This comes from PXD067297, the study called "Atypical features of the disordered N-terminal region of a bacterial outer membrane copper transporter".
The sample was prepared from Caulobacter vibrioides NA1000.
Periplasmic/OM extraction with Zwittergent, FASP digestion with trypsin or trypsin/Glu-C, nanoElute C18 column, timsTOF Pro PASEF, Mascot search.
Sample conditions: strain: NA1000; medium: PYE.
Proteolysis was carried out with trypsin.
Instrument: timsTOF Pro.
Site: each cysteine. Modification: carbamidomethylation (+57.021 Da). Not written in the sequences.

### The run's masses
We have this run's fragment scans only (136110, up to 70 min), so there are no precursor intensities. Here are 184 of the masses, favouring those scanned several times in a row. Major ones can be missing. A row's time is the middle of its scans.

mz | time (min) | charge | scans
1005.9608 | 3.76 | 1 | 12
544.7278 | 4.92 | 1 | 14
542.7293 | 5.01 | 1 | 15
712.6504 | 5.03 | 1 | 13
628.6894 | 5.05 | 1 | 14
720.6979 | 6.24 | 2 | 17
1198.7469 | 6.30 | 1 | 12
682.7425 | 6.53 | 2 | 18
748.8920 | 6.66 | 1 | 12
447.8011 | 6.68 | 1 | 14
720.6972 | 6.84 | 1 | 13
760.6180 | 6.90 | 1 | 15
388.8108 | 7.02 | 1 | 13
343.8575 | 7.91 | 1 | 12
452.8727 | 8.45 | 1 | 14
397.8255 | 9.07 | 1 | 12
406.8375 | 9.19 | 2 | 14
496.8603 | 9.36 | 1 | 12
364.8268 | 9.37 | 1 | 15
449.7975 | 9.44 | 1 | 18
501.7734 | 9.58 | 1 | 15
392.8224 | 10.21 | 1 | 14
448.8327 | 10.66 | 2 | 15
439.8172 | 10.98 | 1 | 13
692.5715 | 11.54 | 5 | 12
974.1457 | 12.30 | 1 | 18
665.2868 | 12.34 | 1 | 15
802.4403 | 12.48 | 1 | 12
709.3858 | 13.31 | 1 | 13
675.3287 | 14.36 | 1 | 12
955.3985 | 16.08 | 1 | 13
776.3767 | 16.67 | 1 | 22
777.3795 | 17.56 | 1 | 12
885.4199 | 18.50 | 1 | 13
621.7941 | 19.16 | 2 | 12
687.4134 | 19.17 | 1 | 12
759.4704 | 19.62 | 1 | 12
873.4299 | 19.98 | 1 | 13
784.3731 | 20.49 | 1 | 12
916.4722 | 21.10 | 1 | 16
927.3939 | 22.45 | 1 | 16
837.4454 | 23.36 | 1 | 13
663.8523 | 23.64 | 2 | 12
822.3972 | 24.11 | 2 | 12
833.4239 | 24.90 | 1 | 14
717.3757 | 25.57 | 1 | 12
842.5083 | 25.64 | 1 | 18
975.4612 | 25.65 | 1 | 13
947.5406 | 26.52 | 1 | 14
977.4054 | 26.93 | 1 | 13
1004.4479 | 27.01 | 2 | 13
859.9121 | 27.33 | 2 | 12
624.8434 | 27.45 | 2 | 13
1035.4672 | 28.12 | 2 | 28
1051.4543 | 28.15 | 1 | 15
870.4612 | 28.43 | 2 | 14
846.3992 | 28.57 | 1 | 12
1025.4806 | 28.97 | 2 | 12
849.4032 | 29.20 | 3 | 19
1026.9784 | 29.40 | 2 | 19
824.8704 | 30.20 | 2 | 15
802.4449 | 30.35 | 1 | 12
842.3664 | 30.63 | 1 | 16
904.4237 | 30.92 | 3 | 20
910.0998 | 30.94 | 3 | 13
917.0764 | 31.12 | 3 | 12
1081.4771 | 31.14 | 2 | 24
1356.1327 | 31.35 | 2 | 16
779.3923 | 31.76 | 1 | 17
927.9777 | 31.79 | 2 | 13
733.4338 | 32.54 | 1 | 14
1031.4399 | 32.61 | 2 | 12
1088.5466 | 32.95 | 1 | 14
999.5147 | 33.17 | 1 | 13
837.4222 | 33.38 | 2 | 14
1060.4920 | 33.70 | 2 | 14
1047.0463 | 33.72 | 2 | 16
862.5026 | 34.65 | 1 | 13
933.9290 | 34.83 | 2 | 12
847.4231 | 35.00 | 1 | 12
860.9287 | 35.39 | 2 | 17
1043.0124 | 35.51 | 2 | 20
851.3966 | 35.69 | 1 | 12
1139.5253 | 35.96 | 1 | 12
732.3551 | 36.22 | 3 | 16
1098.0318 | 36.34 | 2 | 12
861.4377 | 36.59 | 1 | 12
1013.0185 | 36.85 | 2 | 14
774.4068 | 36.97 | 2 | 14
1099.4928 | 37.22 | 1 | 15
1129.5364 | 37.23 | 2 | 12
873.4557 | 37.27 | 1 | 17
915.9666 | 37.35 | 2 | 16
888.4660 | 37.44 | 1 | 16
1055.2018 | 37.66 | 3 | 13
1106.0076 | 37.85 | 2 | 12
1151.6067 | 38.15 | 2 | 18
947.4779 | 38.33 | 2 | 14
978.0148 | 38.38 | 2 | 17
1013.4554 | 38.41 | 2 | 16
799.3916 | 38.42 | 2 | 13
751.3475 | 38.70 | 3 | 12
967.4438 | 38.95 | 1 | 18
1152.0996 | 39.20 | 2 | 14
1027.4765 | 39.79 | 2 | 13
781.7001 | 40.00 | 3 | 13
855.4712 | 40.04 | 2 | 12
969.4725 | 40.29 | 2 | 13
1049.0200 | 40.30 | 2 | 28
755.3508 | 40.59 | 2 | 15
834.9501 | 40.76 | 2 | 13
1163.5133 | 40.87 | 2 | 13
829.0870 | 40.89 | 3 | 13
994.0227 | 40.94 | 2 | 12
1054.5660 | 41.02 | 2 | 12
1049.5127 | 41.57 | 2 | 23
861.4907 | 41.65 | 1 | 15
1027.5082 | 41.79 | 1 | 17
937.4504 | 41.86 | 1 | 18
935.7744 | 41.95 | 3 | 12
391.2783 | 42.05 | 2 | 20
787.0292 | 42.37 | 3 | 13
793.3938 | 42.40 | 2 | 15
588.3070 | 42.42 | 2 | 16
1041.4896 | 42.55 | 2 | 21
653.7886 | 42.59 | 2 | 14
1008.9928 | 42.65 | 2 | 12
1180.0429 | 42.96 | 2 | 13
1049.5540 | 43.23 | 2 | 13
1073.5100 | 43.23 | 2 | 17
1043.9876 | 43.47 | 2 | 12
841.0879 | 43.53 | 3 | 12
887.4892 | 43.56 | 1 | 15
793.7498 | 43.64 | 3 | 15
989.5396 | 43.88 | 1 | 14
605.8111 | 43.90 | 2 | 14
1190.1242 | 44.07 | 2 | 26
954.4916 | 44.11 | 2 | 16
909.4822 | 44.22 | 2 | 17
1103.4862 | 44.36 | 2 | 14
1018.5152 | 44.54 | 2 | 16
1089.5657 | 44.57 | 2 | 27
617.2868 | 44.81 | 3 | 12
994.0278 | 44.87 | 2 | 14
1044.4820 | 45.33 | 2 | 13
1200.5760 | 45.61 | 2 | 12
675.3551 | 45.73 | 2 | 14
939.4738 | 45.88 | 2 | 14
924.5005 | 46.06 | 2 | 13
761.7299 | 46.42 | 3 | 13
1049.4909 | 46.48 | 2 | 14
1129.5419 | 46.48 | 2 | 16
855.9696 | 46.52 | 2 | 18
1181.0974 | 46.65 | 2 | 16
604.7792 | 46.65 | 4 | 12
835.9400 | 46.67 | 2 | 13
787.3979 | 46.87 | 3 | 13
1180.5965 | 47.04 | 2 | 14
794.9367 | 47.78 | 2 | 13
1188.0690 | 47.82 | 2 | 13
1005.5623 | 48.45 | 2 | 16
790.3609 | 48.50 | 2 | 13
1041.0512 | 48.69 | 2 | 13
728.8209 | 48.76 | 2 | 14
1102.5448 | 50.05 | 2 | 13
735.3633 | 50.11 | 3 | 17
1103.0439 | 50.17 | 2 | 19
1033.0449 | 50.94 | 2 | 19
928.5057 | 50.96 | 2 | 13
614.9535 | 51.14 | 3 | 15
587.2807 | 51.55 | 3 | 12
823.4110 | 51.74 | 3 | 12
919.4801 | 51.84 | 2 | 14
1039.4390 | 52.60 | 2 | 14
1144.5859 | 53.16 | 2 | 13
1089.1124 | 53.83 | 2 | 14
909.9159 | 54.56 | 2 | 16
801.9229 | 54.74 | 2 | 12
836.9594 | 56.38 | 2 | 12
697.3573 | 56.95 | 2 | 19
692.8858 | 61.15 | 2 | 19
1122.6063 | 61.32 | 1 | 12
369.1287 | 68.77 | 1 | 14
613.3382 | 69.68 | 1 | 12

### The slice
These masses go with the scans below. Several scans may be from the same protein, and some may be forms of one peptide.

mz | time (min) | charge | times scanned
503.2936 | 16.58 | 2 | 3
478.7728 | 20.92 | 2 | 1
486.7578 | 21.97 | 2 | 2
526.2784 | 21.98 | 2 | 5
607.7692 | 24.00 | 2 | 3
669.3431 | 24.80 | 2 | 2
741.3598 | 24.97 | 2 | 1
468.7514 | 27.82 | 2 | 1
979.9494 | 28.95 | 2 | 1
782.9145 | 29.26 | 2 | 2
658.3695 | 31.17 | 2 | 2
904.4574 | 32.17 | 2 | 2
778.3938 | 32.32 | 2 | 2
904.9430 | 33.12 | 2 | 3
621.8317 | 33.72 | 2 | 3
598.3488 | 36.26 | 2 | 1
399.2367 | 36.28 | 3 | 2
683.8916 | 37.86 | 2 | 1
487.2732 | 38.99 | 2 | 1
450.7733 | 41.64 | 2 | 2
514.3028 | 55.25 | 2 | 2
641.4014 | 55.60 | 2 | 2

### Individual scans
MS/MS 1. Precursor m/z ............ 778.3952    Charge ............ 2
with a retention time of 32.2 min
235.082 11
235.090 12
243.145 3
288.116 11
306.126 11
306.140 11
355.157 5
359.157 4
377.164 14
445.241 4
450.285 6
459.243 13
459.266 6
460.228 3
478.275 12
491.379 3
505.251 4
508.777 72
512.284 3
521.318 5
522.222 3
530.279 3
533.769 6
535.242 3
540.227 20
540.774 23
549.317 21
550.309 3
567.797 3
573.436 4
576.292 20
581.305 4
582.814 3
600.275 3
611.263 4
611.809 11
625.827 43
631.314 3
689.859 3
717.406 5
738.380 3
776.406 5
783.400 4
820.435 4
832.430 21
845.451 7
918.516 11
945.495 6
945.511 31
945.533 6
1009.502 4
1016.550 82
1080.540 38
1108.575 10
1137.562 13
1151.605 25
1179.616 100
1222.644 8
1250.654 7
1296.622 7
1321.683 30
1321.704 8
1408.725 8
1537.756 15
Annotation: 1179.616 [b12], 1016.550 [b11], 508.777 [b11++], 625.827 [b13++], 945.511 [b10], 1321.683 [b14], 832.430 [b9], 549.317 [b6], 540.227 [y5], 377.164 [y4], 235.090 [y2], 478.275 [b5], 288.116 [y3-H2O], 306.126 [y3], 1408.725 [b15], 1250.654 [b13], 1296.622 [y13-H2O], 717.406 [b8], 355.157 [APAD internal], 521.318 [a6], 611.263 [y6], 359.157 [y4-H2O], 581.305 [b12-H2O++], 522.222 [y5-H2O]
Rank 1: AVAVHAPADLAYAASE, 0.99
Protein: Phosphatidylglycerophosphate synthase (CCNA_01217, A0A0H3C8X4)

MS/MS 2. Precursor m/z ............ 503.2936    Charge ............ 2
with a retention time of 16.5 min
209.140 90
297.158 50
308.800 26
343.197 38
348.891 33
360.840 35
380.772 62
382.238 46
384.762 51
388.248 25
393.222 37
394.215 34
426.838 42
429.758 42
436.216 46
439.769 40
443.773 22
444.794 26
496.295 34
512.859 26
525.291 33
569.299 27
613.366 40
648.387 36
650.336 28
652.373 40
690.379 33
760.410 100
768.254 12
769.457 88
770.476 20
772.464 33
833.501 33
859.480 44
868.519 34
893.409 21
Annotation: 760.410 [b8], 209.140 [a2], 769.457 [y8], 297.158 [PQA internal], 859.480 [b9], 613.366 [y6], 393.222 [b4], 868.519 [y9], 388.248 [y4]
Rank 1: HVVGPQAAVK, 0.99
Protein: PTS system, IIA component (CCNA_00240, A0A0H3C6B5)

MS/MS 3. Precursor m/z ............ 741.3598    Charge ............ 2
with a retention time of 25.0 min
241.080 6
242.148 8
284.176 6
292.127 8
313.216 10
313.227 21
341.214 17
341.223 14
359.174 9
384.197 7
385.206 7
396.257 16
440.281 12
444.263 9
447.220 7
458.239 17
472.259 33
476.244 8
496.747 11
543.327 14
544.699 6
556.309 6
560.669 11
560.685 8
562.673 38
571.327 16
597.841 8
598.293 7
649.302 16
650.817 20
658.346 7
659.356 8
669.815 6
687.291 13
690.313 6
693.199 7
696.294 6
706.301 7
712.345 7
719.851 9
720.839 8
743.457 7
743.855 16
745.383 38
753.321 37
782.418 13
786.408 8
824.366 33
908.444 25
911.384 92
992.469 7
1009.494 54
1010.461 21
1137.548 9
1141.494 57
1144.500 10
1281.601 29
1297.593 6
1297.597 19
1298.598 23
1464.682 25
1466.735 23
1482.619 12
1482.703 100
Annotation: 911.384 [y10], 1141.494 [y12], 753.321 [y8], 824.366 [y9], 472.259 [b5], 1010.461 [y11], 341.214 [b4], 571.327 [b6], 649.302 [y14++], 359.174 [AGVM internal], 444.263 [a5], 242.148 [b3], 786.408 [b9], 658.346 [b7], 1297.593 [y14], 696.294 [y7]
Rank 1: LAGVMVSAGSACSSGK, 0.99
Protein: Cysteine desulfurase (CCNA_01941, A0A0H3CAQ6)

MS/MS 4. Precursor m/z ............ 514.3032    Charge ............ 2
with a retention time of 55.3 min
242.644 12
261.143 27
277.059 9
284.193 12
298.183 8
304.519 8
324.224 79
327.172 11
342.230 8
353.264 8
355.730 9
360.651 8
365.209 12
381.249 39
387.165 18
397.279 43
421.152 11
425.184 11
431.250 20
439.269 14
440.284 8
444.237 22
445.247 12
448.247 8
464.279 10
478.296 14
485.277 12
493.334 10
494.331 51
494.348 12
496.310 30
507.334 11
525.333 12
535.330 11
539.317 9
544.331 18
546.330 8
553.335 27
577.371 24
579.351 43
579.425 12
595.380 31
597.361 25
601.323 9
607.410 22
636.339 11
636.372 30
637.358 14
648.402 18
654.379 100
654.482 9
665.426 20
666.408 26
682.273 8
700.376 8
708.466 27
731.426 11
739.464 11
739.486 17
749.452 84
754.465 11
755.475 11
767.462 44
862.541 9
Annotation: 654.379 [b7], 749.452 [b8-H2O], 324.224 [PIL internal], 494.331 [PILGL internal], 767.462 [b8], 579.351 [b6-H2O], 397.279 [ILGL internal], 381.249 [PILG internal], 636.372 [b7-H2O], 261.143 [y2], 597.361 [b6], 431.250 [y4], 544.331 [y5], 284.193 [ILG internal], 754.465 [y7], 739.464 [a8], 862.541 [b9-H2O]
Rank 1: TATPILGLIE, 0.99
Protein: Iron-sulfur cluster carrier protein (CCNA_02180, A0A0H3CBE0)

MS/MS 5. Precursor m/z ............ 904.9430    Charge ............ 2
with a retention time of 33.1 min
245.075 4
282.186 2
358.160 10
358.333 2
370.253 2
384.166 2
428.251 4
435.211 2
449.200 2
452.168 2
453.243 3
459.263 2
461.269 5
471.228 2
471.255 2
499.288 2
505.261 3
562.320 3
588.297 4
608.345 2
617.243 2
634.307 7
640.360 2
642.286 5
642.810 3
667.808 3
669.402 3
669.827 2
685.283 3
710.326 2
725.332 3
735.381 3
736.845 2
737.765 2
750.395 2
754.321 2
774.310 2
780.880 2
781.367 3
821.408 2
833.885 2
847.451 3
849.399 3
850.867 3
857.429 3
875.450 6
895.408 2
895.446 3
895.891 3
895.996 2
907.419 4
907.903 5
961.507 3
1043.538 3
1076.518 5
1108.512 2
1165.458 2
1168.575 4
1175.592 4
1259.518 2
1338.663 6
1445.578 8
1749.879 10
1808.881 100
Annotation: 1808.881 [p], 358.160 [b3], 634.307 [b5], 1338.663 [y14], 1076.518 [y12], 461.269 [y5], 245.075 [b2], 588.297 [y13++], 1175.592 [y13], 562.320 [y6], 847.451 [y9], 453.243 [b4-H2O], 961.507 [y11], 750.395 [y8], 669.827 [y14++]
Rank 1: Q[+0.9840]DLLYVDGGPSTTGTVGK, 0.99
Protein: Beta-ketoacyl-[acyl-carrier-protein] synthase III (fabH, Q9A8I4)

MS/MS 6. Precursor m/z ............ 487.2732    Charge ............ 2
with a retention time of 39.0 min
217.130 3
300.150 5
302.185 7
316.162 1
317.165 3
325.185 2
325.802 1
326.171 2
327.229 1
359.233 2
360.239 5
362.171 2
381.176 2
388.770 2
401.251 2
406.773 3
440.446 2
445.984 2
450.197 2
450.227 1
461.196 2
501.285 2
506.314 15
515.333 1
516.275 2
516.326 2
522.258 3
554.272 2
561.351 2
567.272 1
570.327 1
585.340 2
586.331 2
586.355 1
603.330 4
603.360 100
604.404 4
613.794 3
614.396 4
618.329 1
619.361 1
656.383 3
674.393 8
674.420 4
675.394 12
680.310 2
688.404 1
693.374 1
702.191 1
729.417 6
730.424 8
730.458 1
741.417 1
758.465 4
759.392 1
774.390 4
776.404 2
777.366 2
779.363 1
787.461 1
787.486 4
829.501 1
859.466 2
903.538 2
Annotation: 603.360 [y5], 506.314 [y4], 674.393 [y6], 302.185 [y5++], 300.150 [b3], 787.486 [y7], 586.331 [y5-NH3], 359.233 [y3], 450.227 [b5-H2O]
Rank 1: ADLAPFALR, 0.99
Protein: Cysteine desulfurase (CCNA_01941, A0A0H3CAQ6)

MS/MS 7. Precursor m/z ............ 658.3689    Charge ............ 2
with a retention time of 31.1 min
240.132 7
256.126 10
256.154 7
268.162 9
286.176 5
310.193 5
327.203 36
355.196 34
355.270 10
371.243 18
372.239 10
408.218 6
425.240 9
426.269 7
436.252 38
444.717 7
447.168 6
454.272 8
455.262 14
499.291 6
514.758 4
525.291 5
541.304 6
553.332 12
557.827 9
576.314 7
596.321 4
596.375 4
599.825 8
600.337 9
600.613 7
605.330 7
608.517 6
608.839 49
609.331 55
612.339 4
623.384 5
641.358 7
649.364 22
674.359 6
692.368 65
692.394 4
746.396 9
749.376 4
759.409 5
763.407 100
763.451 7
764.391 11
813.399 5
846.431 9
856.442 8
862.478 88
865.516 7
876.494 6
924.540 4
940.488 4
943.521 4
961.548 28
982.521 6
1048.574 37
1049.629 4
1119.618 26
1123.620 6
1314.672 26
Annotation: 763.407 [y7], 862.478 [y8], 692.368 [y6], 608.839 [y12++], 436.252 [b5-H2O], 1048.574 [y10], 327.203 [a4], 355.196 [b4], 961.548 [y9], 1119.618 [y11], 649.364 [p-H2O++], 371.243 [y3], 553.332 [b6], 256.126 [PAS internal], 268.162 [b3], 746.396 [y7-NH3], 454.272 [b5], 856.442 [b9-H2O], 599.825 [y12-H2O++], 426.269 [a5], 605.330 [y5], 1123.620 [b12-H2O], 674.359 [y6-H2O], 286.176 [SVV internal], 943.521 [y9-H2O]
Rank 1: VPASVVASYAPVR, 0.99
Protein: Iron-sulfur cluster carrier protein (CCNA_02180, A0A0H3CBE0)

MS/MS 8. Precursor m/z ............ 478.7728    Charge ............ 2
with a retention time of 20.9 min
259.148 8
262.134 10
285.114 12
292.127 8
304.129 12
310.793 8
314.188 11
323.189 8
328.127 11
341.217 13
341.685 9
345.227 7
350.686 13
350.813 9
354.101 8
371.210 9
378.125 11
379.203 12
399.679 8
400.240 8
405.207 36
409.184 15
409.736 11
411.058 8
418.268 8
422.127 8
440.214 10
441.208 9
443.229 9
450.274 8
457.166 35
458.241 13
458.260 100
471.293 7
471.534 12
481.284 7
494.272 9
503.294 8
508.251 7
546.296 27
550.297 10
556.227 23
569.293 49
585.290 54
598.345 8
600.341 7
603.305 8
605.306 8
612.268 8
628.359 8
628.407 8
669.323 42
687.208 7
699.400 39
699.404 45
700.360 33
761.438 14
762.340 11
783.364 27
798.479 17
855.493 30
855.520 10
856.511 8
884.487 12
Annotation: 458.260 [y4], 569.293 [y5-NH3], 699.404 [y6], 855.493 [y8], 798.479 [y7], 341.217 [VIQ internal], 440.214 [QPVD internal], 481.284 [b5-H2O]
Rank 1: TGVIQPVDK, 0.99
Protein: Cysteine desulfurase (CCNA_01941, A0A0H3CAQ6)

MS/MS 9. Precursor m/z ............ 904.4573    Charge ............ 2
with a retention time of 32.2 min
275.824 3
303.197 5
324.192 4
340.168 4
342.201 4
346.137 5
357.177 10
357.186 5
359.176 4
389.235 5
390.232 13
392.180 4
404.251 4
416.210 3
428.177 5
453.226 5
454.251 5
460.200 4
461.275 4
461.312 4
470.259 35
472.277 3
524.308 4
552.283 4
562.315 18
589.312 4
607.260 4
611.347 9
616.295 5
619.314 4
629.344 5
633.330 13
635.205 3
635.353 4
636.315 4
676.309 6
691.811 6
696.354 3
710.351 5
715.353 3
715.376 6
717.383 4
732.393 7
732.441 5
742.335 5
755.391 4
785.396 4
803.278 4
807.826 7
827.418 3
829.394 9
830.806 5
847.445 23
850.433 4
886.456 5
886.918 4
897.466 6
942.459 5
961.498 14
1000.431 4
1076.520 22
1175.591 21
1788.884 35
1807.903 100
Against scan 5, the neutral mass is about 0.97 Da lighter. The peaks in common include that scan's y5, y6, y9, y11, y12 and y13. Moved by the same mass: that scan's b5 to 633.330.
Annotation: 1807.903 [p], 470.259 [b4], 847.445 [y9], 1076.520 [y12], 1175.591 [y13], 562.315 [y6], 961.498 [y11], 633.330 [b5], 357.177 [b3], 732.393 [b6], 715.376 [b6-NH3], 616.295 [b5-NH3], 886.456 [y10-H2O], 342.201 [DLL internal], 404.251 [y4], 461.275 [y5]
Rank 1: QDLLYVDGGPSTTGTVGK, 0.99
Protein: Beta-ketoacyl-[acyl-carrier-protein] synthase III (fabH, Q9A8I4)

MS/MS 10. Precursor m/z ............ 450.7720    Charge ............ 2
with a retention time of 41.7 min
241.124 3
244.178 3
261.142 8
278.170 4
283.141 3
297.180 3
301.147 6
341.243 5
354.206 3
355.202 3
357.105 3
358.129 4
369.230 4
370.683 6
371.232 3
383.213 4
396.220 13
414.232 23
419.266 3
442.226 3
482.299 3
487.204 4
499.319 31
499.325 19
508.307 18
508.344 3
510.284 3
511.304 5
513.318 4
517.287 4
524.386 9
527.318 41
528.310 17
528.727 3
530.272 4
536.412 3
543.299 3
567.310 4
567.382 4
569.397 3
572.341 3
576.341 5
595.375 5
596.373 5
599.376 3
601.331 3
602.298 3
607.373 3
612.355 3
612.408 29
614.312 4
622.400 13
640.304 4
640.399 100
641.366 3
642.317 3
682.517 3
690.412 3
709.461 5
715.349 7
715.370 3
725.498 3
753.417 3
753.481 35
Annotation: 640.399 [b6], 527.318 [b5], 753.481 [b7], 499.319 [a5], 612.408 [a6], 414.232 [b4], 396.220 [b4-H2O], 261.142 [y2], 301.147 [b3], 283.141 [b3-H2O], 510.284 [b5-NH3]
Rank 1: KGDLLLLE, 0.95
Protein: Beta-ketoacyl-[acyl-carrier-protein] synthase III (fabH, Q9A8I4)

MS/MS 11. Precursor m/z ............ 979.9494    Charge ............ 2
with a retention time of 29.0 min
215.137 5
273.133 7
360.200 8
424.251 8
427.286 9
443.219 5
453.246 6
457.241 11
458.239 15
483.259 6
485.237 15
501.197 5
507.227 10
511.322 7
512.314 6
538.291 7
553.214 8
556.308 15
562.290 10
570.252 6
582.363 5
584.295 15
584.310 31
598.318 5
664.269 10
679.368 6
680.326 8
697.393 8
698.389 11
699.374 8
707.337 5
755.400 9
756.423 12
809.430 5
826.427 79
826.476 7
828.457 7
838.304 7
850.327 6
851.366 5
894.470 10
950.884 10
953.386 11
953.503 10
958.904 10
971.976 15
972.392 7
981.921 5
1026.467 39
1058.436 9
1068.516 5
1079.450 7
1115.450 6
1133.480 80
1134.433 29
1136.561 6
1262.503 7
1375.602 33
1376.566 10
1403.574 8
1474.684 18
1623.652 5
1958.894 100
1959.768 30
Annotation: 1958.894 [p], 1133.480 [y11], 826.427 [b9], 1375.602 [y13], 584.310 [b7], 1474.684 [y14], 485.237 [b6], 457.241 [a6], 697.393 [b8], 1262.503 [y12], 679.368 [b8-H2O], 1115.450 [y11-H2O]
Rank 1: DGAGAIVLEPGEGEGTTDDR, 0.60
Protein: Beta-ketoacyl-[acyl-carrier-protein] synthase III (fabH, Q9A8I4), if the peptide is right

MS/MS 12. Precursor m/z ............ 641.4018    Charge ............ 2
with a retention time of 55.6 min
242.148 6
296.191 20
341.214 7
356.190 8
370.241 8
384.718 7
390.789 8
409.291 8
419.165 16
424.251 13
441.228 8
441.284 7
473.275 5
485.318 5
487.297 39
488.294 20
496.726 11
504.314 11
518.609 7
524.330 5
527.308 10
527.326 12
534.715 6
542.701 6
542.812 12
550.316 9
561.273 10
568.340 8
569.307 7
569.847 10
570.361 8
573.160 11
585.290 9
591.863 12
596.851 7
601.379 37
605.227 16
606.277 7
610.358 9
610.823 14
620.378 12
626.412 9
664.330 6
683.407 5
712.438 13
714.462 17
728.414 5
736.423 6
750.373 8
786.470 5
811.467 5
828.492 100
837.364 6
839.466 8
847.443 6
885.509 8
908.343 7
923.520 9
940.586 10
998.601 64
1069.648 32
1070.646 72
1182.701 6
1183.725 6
Annotation: 828.492 [y7], 998.601 [y9], 487.297 [y4-NH3], 601.379 [y5], 1069.648 [y10], 714.462 [y6], 591.863 [y11++], 504.314 [y4], 568.340 [b6], 356.190 [AGLN internal], 341.214 [b4], 1182.701 [y11], 242.148 [IAG internal], 811.467 [y7-NH3]
Rank 1: VIAGLNLPMLIK, 0.99
Protein: PTS system, IIA component (CCNA_00240, A0A0H3C6B5)

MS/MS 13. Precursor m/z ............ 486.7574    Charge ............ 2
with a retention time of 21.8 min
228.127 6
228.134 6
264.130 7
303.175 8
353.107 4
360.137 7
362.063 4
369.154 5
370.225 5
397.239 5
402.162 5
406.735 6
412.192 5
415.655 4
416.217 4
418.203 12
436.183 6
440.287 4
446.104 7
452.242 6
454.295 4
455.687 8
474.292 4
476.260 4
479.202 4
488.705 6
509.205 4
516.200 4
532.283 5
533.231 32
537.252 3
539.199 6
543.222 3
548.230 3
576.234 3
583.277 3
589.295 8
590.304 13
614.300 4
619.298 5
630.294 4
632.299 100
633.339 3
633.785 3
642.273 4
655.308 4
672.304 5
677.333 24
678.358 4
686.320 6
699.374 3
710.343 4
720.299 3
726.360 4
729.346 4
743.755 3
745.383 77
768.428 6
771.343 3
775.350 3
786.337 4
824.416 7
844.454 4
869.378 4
Annotation: 632.299 [y6], 745.383 [y7], 533.231 [y5], 418.203 [y4], 303.175 [y3], 228.134 [b3], 440.287 [b5], 516.200 [y5-NH3], 844.454 [y8]
Rank 1: GAVLVDDAGR, 0.99
Protein: Phosphatidylglycerophosphate synthase (CCNA_01217, A0A0H3C8X4)

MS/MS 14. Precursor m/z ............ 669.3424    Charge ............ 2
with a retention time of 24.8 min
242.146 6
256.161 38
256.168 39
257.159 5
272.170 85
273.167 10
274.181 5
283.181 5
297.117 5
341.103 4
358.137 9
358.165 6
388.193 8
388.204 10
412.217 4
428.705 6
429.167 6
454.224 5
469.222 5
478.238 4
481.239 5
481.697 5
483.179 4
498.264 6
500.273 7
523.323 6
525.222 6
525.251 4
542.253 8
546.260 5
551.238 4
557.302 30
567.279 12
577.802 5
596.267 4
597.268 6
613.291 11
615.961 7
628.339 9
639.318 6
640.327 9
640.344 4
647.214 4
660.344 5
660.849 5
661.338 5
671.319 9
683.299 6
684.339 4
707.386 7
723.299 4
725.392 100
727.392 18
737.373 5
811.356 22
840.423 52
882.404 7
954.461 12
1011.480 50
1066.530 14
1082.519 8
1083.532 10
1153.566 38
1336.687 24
Annotation: 725.392 [y7], 272.170 [y2], 840.423 [y8], 1011.480 [y10], 256.168 [b3], 1153.566 [y12], 557.302 [y5], 954.461 [y9], 613.291 [b7], 358.137 [AGND internal], 628.339 [y6], 1082.519 [y11], 707.386 [y7-H2O], 498.264 [b6], 481.239 [b6-NH3], 469.222 [y9-NH3++], 660.849 [p-H2O++ 13C], 660.344 [p-H2O++], 596.267 [b7-NH3]
Rank 1: ALAAGNDPAGLDPR, 0.99
Protein: Phosphatidylglycerophosphate synthase (CCNA_01217, A0A0H3C8X4)

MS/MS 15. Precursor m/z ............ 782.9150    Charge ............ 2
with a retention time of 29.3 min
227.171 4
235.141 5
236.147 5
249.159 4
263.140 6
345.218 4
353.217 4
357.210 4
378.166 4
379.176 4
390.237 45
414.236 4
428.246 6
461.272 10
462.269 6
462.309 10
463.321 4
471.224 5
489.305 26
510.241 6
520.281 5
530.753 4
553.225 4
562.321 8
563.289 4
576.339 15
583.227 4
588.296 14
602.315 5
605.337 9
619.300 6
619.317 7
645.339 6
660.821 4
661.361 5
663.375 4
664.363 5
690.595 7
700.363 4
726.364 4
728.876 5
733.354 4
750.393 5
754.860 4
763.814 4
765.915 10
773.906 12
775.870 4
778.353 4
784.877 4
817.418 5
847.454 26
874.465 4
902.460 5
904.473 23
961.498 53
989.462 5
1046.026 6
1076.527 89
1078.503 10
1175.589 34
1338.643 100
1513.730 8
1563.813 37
Against scan 9, this peptide measures about 243.08 Da lighter. The peaks in common include scan 9's y5, y6, y9, y11, y12 and y13. Shifted by that mass: scan 9's b4 to 227.171 (b2 here), b5 to 390.237 (b3 here), b6 to 489.305 (b4 here).
Annotation: 1338.643 [y14], 1076.527 [y12], 961.498 [y11], 390.237 [b3], 1175.589 [y13], 489.305 [b4], 847.454 [y9], 904.473 [y10], 588.296 [y13++], 773.906 [p-H2O++], 461.272 [y5], 562.321 [y6], 263.140 [YV internal], 661.361 [b6], 902.460 [b9], 750.393 [y8], 663.375 [y7], 700.363 [b7-H2O], 227.171 [b2], 660.821 [y14-H2O++], 726.364 [y15++], 874.465 [a9], 378.166 [YVD internal]
Rank 1: LLYVDGGPSTTGTVGK, 0.99
Protein: Beta-ketoacyl-[acyl-carrier-protein] synthase III (fabH, Q9A8I4)

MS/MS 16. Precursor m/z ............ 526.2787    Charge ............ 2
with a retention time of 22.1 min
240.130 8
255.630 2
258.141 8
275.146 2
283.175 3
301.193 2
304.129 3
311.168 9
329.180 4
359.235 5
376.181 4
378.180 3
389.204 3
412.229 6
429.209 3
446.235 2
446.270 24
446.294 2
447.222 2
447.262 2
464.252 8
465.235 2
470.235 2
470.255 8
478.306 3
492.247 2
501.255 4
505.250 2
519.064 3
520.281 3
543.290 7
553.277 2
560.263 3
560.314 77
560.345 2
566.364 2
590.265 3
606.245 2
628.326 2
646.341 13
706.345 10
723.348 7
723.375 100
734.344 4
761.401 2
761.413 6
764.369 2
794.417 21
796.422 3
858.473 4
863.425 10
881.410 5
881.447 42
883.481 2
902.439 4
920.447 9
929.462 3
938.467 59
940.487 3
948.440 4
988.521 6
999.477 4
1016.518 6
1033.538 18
Annotation: 723.375 [y6], 560.314 [y5], 938.467 [y9], 881.447 [y8], 446.270 [y4], 794.417 [y7], 863.425 [y8-H2O], 706.345 [y6-NH3], 311.168 [b4-H2O], 920.447 [y9-H2O], 258.141 [b3], 240.130 [b3-H2O], 464.252 [a5], 543.290 [y5-NH3], 359.235 [y3], 329.180 [b4], 389.204 [y7-NH3++], 764.369 [b8], 492.247 [b5]
Rank 1: LGSAYNSALR, 0.99
Protein: Phosphatidylglycerophosphate synthase (CCNA_01217, A0A0H3C8X4)

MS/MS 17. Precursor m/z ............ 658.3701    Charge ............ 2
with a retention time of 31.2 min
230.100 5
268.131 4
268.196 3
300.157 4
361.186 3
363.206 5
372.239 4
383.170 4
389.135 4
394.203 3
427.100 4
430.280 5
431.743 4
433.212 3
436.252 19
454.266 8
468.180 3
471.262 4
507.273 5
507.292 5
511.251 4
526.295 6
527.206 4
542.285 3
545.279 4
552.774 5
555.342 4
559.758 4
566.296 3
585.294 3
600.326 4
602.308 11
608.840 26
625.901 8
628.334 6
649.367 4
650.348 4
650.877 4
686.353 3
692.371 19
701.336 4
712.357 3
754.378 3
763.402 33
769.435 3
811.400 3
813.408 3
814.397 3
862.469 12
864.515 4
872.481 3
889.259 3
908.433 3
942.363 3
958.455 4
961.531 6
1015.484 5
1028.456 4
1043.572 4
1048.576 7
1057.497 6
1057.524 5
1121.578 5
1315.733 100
Same precursor as scan 7 and at about the same time. The peaks in common include scan 7's b5, y6, y7, y8, y9, y10 and y12++.
Annotation: 1315.733 [p], 763.402 [y7], 608.840 [y12++], 692.371 [y6], 436.252 [b5-H2O], 862.469 [y8], 454.266 [b5], 1048.576 [y10], 961.531 [y9], 649.367 [p-H2O++], 600.326 [y12-NH3++], 431.743 [y8++]
Rank 1: VPASVVASYAPVR, 0.99
Protein: Iron-sulfur cluster carrier protein (CCNA_02180, A0A0H3CBE0)

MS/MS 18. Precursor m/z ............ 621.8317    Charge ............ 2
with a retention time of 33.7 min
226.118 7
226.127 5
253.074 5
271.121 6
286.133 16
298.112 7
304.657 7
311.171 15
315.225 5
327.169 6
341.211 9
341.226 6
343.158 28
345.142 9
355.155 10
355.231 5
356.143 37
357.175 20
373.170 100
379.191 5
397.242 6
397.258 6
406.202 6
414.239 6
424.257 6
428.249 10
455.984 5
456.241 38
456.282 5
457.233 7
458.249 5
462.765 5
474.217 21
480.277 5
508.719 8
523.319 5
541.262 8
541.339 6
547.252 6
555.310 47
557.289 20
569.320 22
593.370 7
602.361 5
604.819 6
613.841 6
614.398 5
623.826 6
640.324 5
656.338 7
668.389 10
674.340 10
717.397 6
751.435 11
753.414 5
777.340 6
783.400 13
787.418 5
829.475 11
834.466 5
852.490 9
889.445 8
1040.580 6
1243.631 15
Annotation: 373.170 [y3], 456.241 [b5], 356.143 [y3-NH3], 343.158 [DGAV internal], 569.320 [b6], 474.217 [y4], 357.175 [b4], 286.133 [b3], 751.435 [b8-H2O], 428.249 [a5], 674.340 [y6], 355.155 [y3-H2O], 668.389 [b7], 852.490 [b9-H2O], 226.118 [PQ internal], 787.418 [y7]
Rank 1: IDGAVLVTTPQE, 0.99
Protein: Iron-sulfur cluster carrier protein (CCNA_02180, A0A0H3CBE0)

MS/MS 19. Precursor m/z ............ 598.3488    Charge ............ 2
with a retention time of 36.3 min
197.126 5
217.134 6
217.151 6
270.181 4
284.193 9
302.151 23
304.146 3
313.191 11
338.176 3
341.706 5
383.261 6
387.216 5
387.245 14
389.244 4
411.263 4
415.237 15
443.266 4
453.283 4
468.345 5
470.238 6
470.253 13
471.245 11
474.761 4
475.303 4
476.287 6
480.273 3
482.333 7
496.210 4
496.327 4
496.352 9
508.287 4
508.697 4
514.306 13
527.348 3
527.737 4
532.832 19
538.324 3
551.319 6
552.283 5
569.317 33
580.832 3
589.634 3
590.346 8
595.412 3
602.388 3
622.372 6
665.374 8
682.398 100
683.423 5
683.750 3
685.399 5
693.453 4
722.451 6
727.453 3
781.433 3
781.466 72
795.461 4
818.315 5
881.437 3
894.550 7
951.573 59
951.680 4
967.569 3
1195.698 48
Annotation: 682.398 [y6], 781.466 [y7], 951.573 [y9], 1195.698 [p], 569.317 [y5], 302.151 [b3], 532.832 [y10++], 415.237 [b4], 387.245 [a4], 514.306 [b5], 665.374 [y6-NH3], 894.550 [y8], 476.287 [y9++], 217.134 [a2], 552.283 [y5-NH3], 341.706 [y6++], 270.181 [GLV internal]
Rank 1: MIGLVIVTHGR, 0.99
Protein: PTS system, IIA component (CCNA_00240, A0A0H3C6B5)

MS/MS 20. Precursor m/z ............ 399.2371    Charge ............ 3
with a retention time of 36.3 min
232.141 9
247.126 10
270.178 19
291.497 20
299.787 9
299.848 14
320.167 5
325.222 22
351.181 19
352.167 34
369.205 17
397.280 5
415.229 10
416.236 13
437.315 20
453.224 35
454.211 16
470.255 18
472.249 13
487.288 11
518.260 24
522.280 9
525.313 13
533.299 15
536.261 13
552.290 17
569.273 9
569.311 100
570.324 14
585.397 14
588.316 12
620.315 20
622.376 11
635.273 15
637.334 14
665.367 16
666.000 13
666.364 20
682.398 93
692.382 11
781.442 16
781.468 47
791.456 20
Same neutral mass as scan 19, in a different charge state and at about the same time. Shared peaks include scan 19's y5, y6 and y7.
Annotation: 569.311 [y5], 682.398 [y6], 781.468 [y7], 453.224 [y4-NH3], 352.167 [y3-NH3], 470.255 [y4], 369.205 [y3], 552.290 [y5-NH3], 665.367 [y6-NH3], 232.141 [y2]
Rank 1: MIGLVIVTHGR, 0.99
Protein: PTS system, IIA component (CCNA_00240, A0A0H3C6B5)

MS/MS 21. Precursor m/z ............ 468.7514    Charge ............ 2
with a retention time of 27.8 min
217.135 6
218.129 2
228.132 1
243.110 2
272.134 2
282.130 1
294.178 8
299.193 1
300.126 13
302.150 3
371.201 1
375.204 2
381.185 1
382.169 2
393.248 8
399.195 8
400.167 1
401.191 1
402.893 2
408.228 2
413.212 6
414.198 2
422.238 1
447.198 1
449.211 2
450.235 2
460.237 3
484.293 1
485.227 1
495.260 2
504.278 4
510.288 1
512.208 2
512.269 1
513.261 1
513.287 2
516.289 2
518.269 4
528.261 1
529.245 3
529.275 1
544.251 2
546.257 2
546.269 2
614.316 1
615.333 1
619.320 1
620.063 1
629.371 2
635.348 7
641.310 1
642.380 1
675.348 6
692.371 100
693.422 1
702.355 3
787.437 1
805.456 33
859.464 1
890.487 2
Annotation: 692.371 [y6], 805.456 [y7], 300.126 [GNQ internal], 294.178 [y2], 393.248 [y3], 399.195 [GNQV internal], 635.348 [y5], 675.348 [y6-NH3], 413.212 [LGNQ internal], 217.135 [a2], 504.278 [y4-NH3], 460.237 [p-NH3++], 302.150 [b3], 544.251 [b5], 228.132 [QV internal]
Rank 1: MLGNQVFK, 0.99
Protein: Beta-ketoacyl-[acyl-carrier-protein] synthase III (fabH, Q9A8I4)

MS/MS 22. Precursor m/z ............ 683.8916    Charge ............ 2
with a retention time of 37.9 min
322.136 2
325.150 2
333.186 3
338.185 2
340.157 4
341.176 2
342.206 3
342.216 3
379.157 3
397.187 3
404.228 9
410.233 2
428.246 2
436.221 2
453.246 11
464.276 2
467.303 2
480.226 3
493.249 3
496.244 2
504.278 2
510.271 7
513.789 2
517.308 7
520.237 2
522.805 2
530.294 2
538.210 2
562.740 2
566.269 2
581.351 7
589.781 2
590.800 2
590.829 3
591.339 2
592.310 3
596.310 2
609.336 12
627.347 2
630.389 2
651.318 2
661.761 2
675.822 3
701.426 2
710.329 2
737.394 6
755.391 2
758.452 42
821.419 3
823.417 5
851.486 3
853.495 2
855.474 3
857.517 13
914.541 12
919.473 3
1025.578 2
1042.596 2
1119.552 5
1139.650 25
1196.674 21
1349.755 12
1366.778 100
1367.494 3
Annotation: 1366.778 [p], 758.452 [y8], 1139.650 [y12], 1196.674 [y13], 857.517 [y9], 609.336 [b7], 914.541 [y10], 453.246 [b5], 404.228 [y4], 510.271 [b6], 517.308 [y5], 737.394 [b9], 333.186 [y3], 592.310 [b7-NH3], 342.216 [y7-H2O++], 436.221 [b5-NH3], 1025.578 [y11-NH3], 1042.596 [y11], 630.389 [y6], 627.347 [y14++], 701.426 [y7]
Rank 1: LGGPQGVGALIAGTR, 0.99
Protein: Cysteine desulfurase (CCNA_01941, A0A0H3CAQ6)

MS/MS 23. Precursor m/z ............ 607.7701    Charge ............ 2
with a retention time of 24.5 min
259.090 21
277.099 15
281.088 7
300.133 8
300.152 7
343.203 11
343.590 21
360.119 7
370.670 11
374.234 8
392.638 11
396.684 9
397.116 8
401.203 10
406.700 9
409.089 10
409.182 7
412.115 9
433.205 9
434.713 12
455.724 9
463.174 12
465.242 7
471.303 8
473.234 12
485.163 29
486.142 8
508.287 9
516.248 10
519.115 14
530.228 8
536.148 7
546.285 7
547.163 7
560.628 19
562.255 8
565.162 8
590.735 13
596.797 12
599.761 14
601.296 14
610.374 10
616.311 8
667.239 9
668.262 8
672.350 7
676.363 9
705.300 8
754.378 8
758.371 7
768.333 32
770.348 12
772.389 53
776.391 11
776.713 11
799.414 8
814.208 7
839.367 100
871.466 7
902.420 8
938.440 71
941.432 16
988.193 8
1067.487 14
Annotation: 839.367 [b8], 938.440 [b9], 768.333 [b7], 259.090 [y2-H2O], 277.099 [y2], 1067.487 [b10], 562.255 [b5-H2O], 300.152 [AVE internal], 409.182 [HVDG internal], 465.242 [b4]
Rank 1: IDHVDGMAVEE, 0.99
Protein: Dehydrogenase with MaoC-like domain/dehydrogenase with MaoC-like domain (CCNA_03771, A0A0H3CE00)

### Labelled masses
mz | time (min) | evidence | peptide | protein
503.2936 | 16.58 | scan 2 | HVVGPQAAVK | PTS system, IIA component (A0A0H3C6B5)
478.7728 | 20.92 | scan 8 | TGVIQPVDK | Cysteine desulfurase (A0A0H3CAQ6)
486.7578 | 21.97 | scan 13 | GAVLVDDAGR | Phosphatidylglycerophosphate synthase (A0A0H3C8X4)
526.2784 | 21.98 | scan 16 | LGSAYNSALR | Phosphatidylglycerophosphate synthase (A0A0H3C8X4)
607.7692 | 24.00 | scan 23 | IDHVDGMAVEE | Dehydrogenase with MaoC-like domain/dehydrogenase with MaoC-like domain (A0A0H3CE00)
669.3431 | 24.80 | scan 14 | ALAAGNDPAGLDPR | Phosphatidylglycerophosphate synthase (A0A0H3C8X4)
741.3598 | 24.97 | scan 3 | LAGVMVSAGSACSSGK | Cysteine desulfurase (A0A0H3CAQ6)
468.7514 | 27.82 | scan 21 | MLGNQVFK | fabH
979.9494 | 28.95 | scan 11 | DGAGAIVLEPGEGEGTTDDR (uncertain) | fabH, if the peptide is right
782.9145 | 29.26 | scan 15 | LLYVDGGPSTTGTVGK | fabH
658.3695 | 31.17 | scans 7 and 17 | VPASVVASYAPVR | Iron-sulfur cluster carrier protein (A0A0H3CBE0)
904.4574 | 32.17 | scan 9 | QDLLYVDGGPSTTGTVGK | fabH
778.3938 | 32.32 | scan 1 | AVAVHAPADLAYAASE | Phosphatidylglycerophosphate synthase (A0A0H3C8X4)
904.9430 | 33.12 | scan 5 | Q[+0.9840]DLLYVDGGPSTTGTVGK | fabH
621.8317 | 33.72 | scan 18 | IDGAVLVTTPQE | Iron-sulfur cluster carrier protein (A0A0H3CBE0)
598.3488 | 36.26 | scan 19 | MIGLVIVTHGR | PTS system, IIA component (A0A0H3C6B5)
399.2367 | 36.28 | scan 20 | MIGLVIVTHGR | PTS system, IIA component (A0A0H3C6B5)
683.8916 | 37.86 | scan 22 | LGGPQGVGALIAGTR | Cysteine desulfurase (A0A0H3CAQ6)
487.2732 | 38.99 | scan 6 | ADLAPFALR | Cysteine desulfurase (A0A0H3CAQ6)
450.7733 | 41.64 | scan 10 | KGDLLLLE | fabH
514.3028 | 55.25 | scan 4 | TATPILGLIE | Iron-sulfur cluster carrier protein (A0A0H3CBE0)
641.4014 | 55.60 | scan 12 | VIAGLNLPMLIK | PTS system, IIA component (A0A0H3C6B5)

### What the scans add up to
- Scans 1, 13, 14 and 16: 4 peptides of Phosphatidylglycerophosphate synthase (CCNA_01217, A0A0H3C8X4). These scans cover residues 73-112 and 121-130 of its 375 residues.
- Scans 2, 12, 19 and 20: 3 peptides of PTS system, IIA component (CCNA_00240, A0A0H3C6B5). These scans cover residues 1-11, 22-31 and 88-99 of its 135 residues.
- Scans 3, 6, 8 and 22: 4 peptides of Cysteine desulfurase (CCNA_01941, A0A0H3CAQ6). These scans cover residues 151-159, 201-215, 309-324 and 337-345 of its 379 residues.
- Scans 4, 7, 17 and 18: 3 peptides of Iron-sulfur cluster carrier protein (CCNA_02180, A0A0H3CBE0). These scans cover residues 46-58, 251-262 and 278-287 of its 366 residues.
- Scans 5, 9, 10, 15 and 21: 4 peptides of Beta-ketoacyl-[acyl-carrier-protein] synthase III (fabH, Q9A8I4). These scans cover residues 192-209, 212-219 and 300-307 of its 322 residues. Scan 11 may belong here too.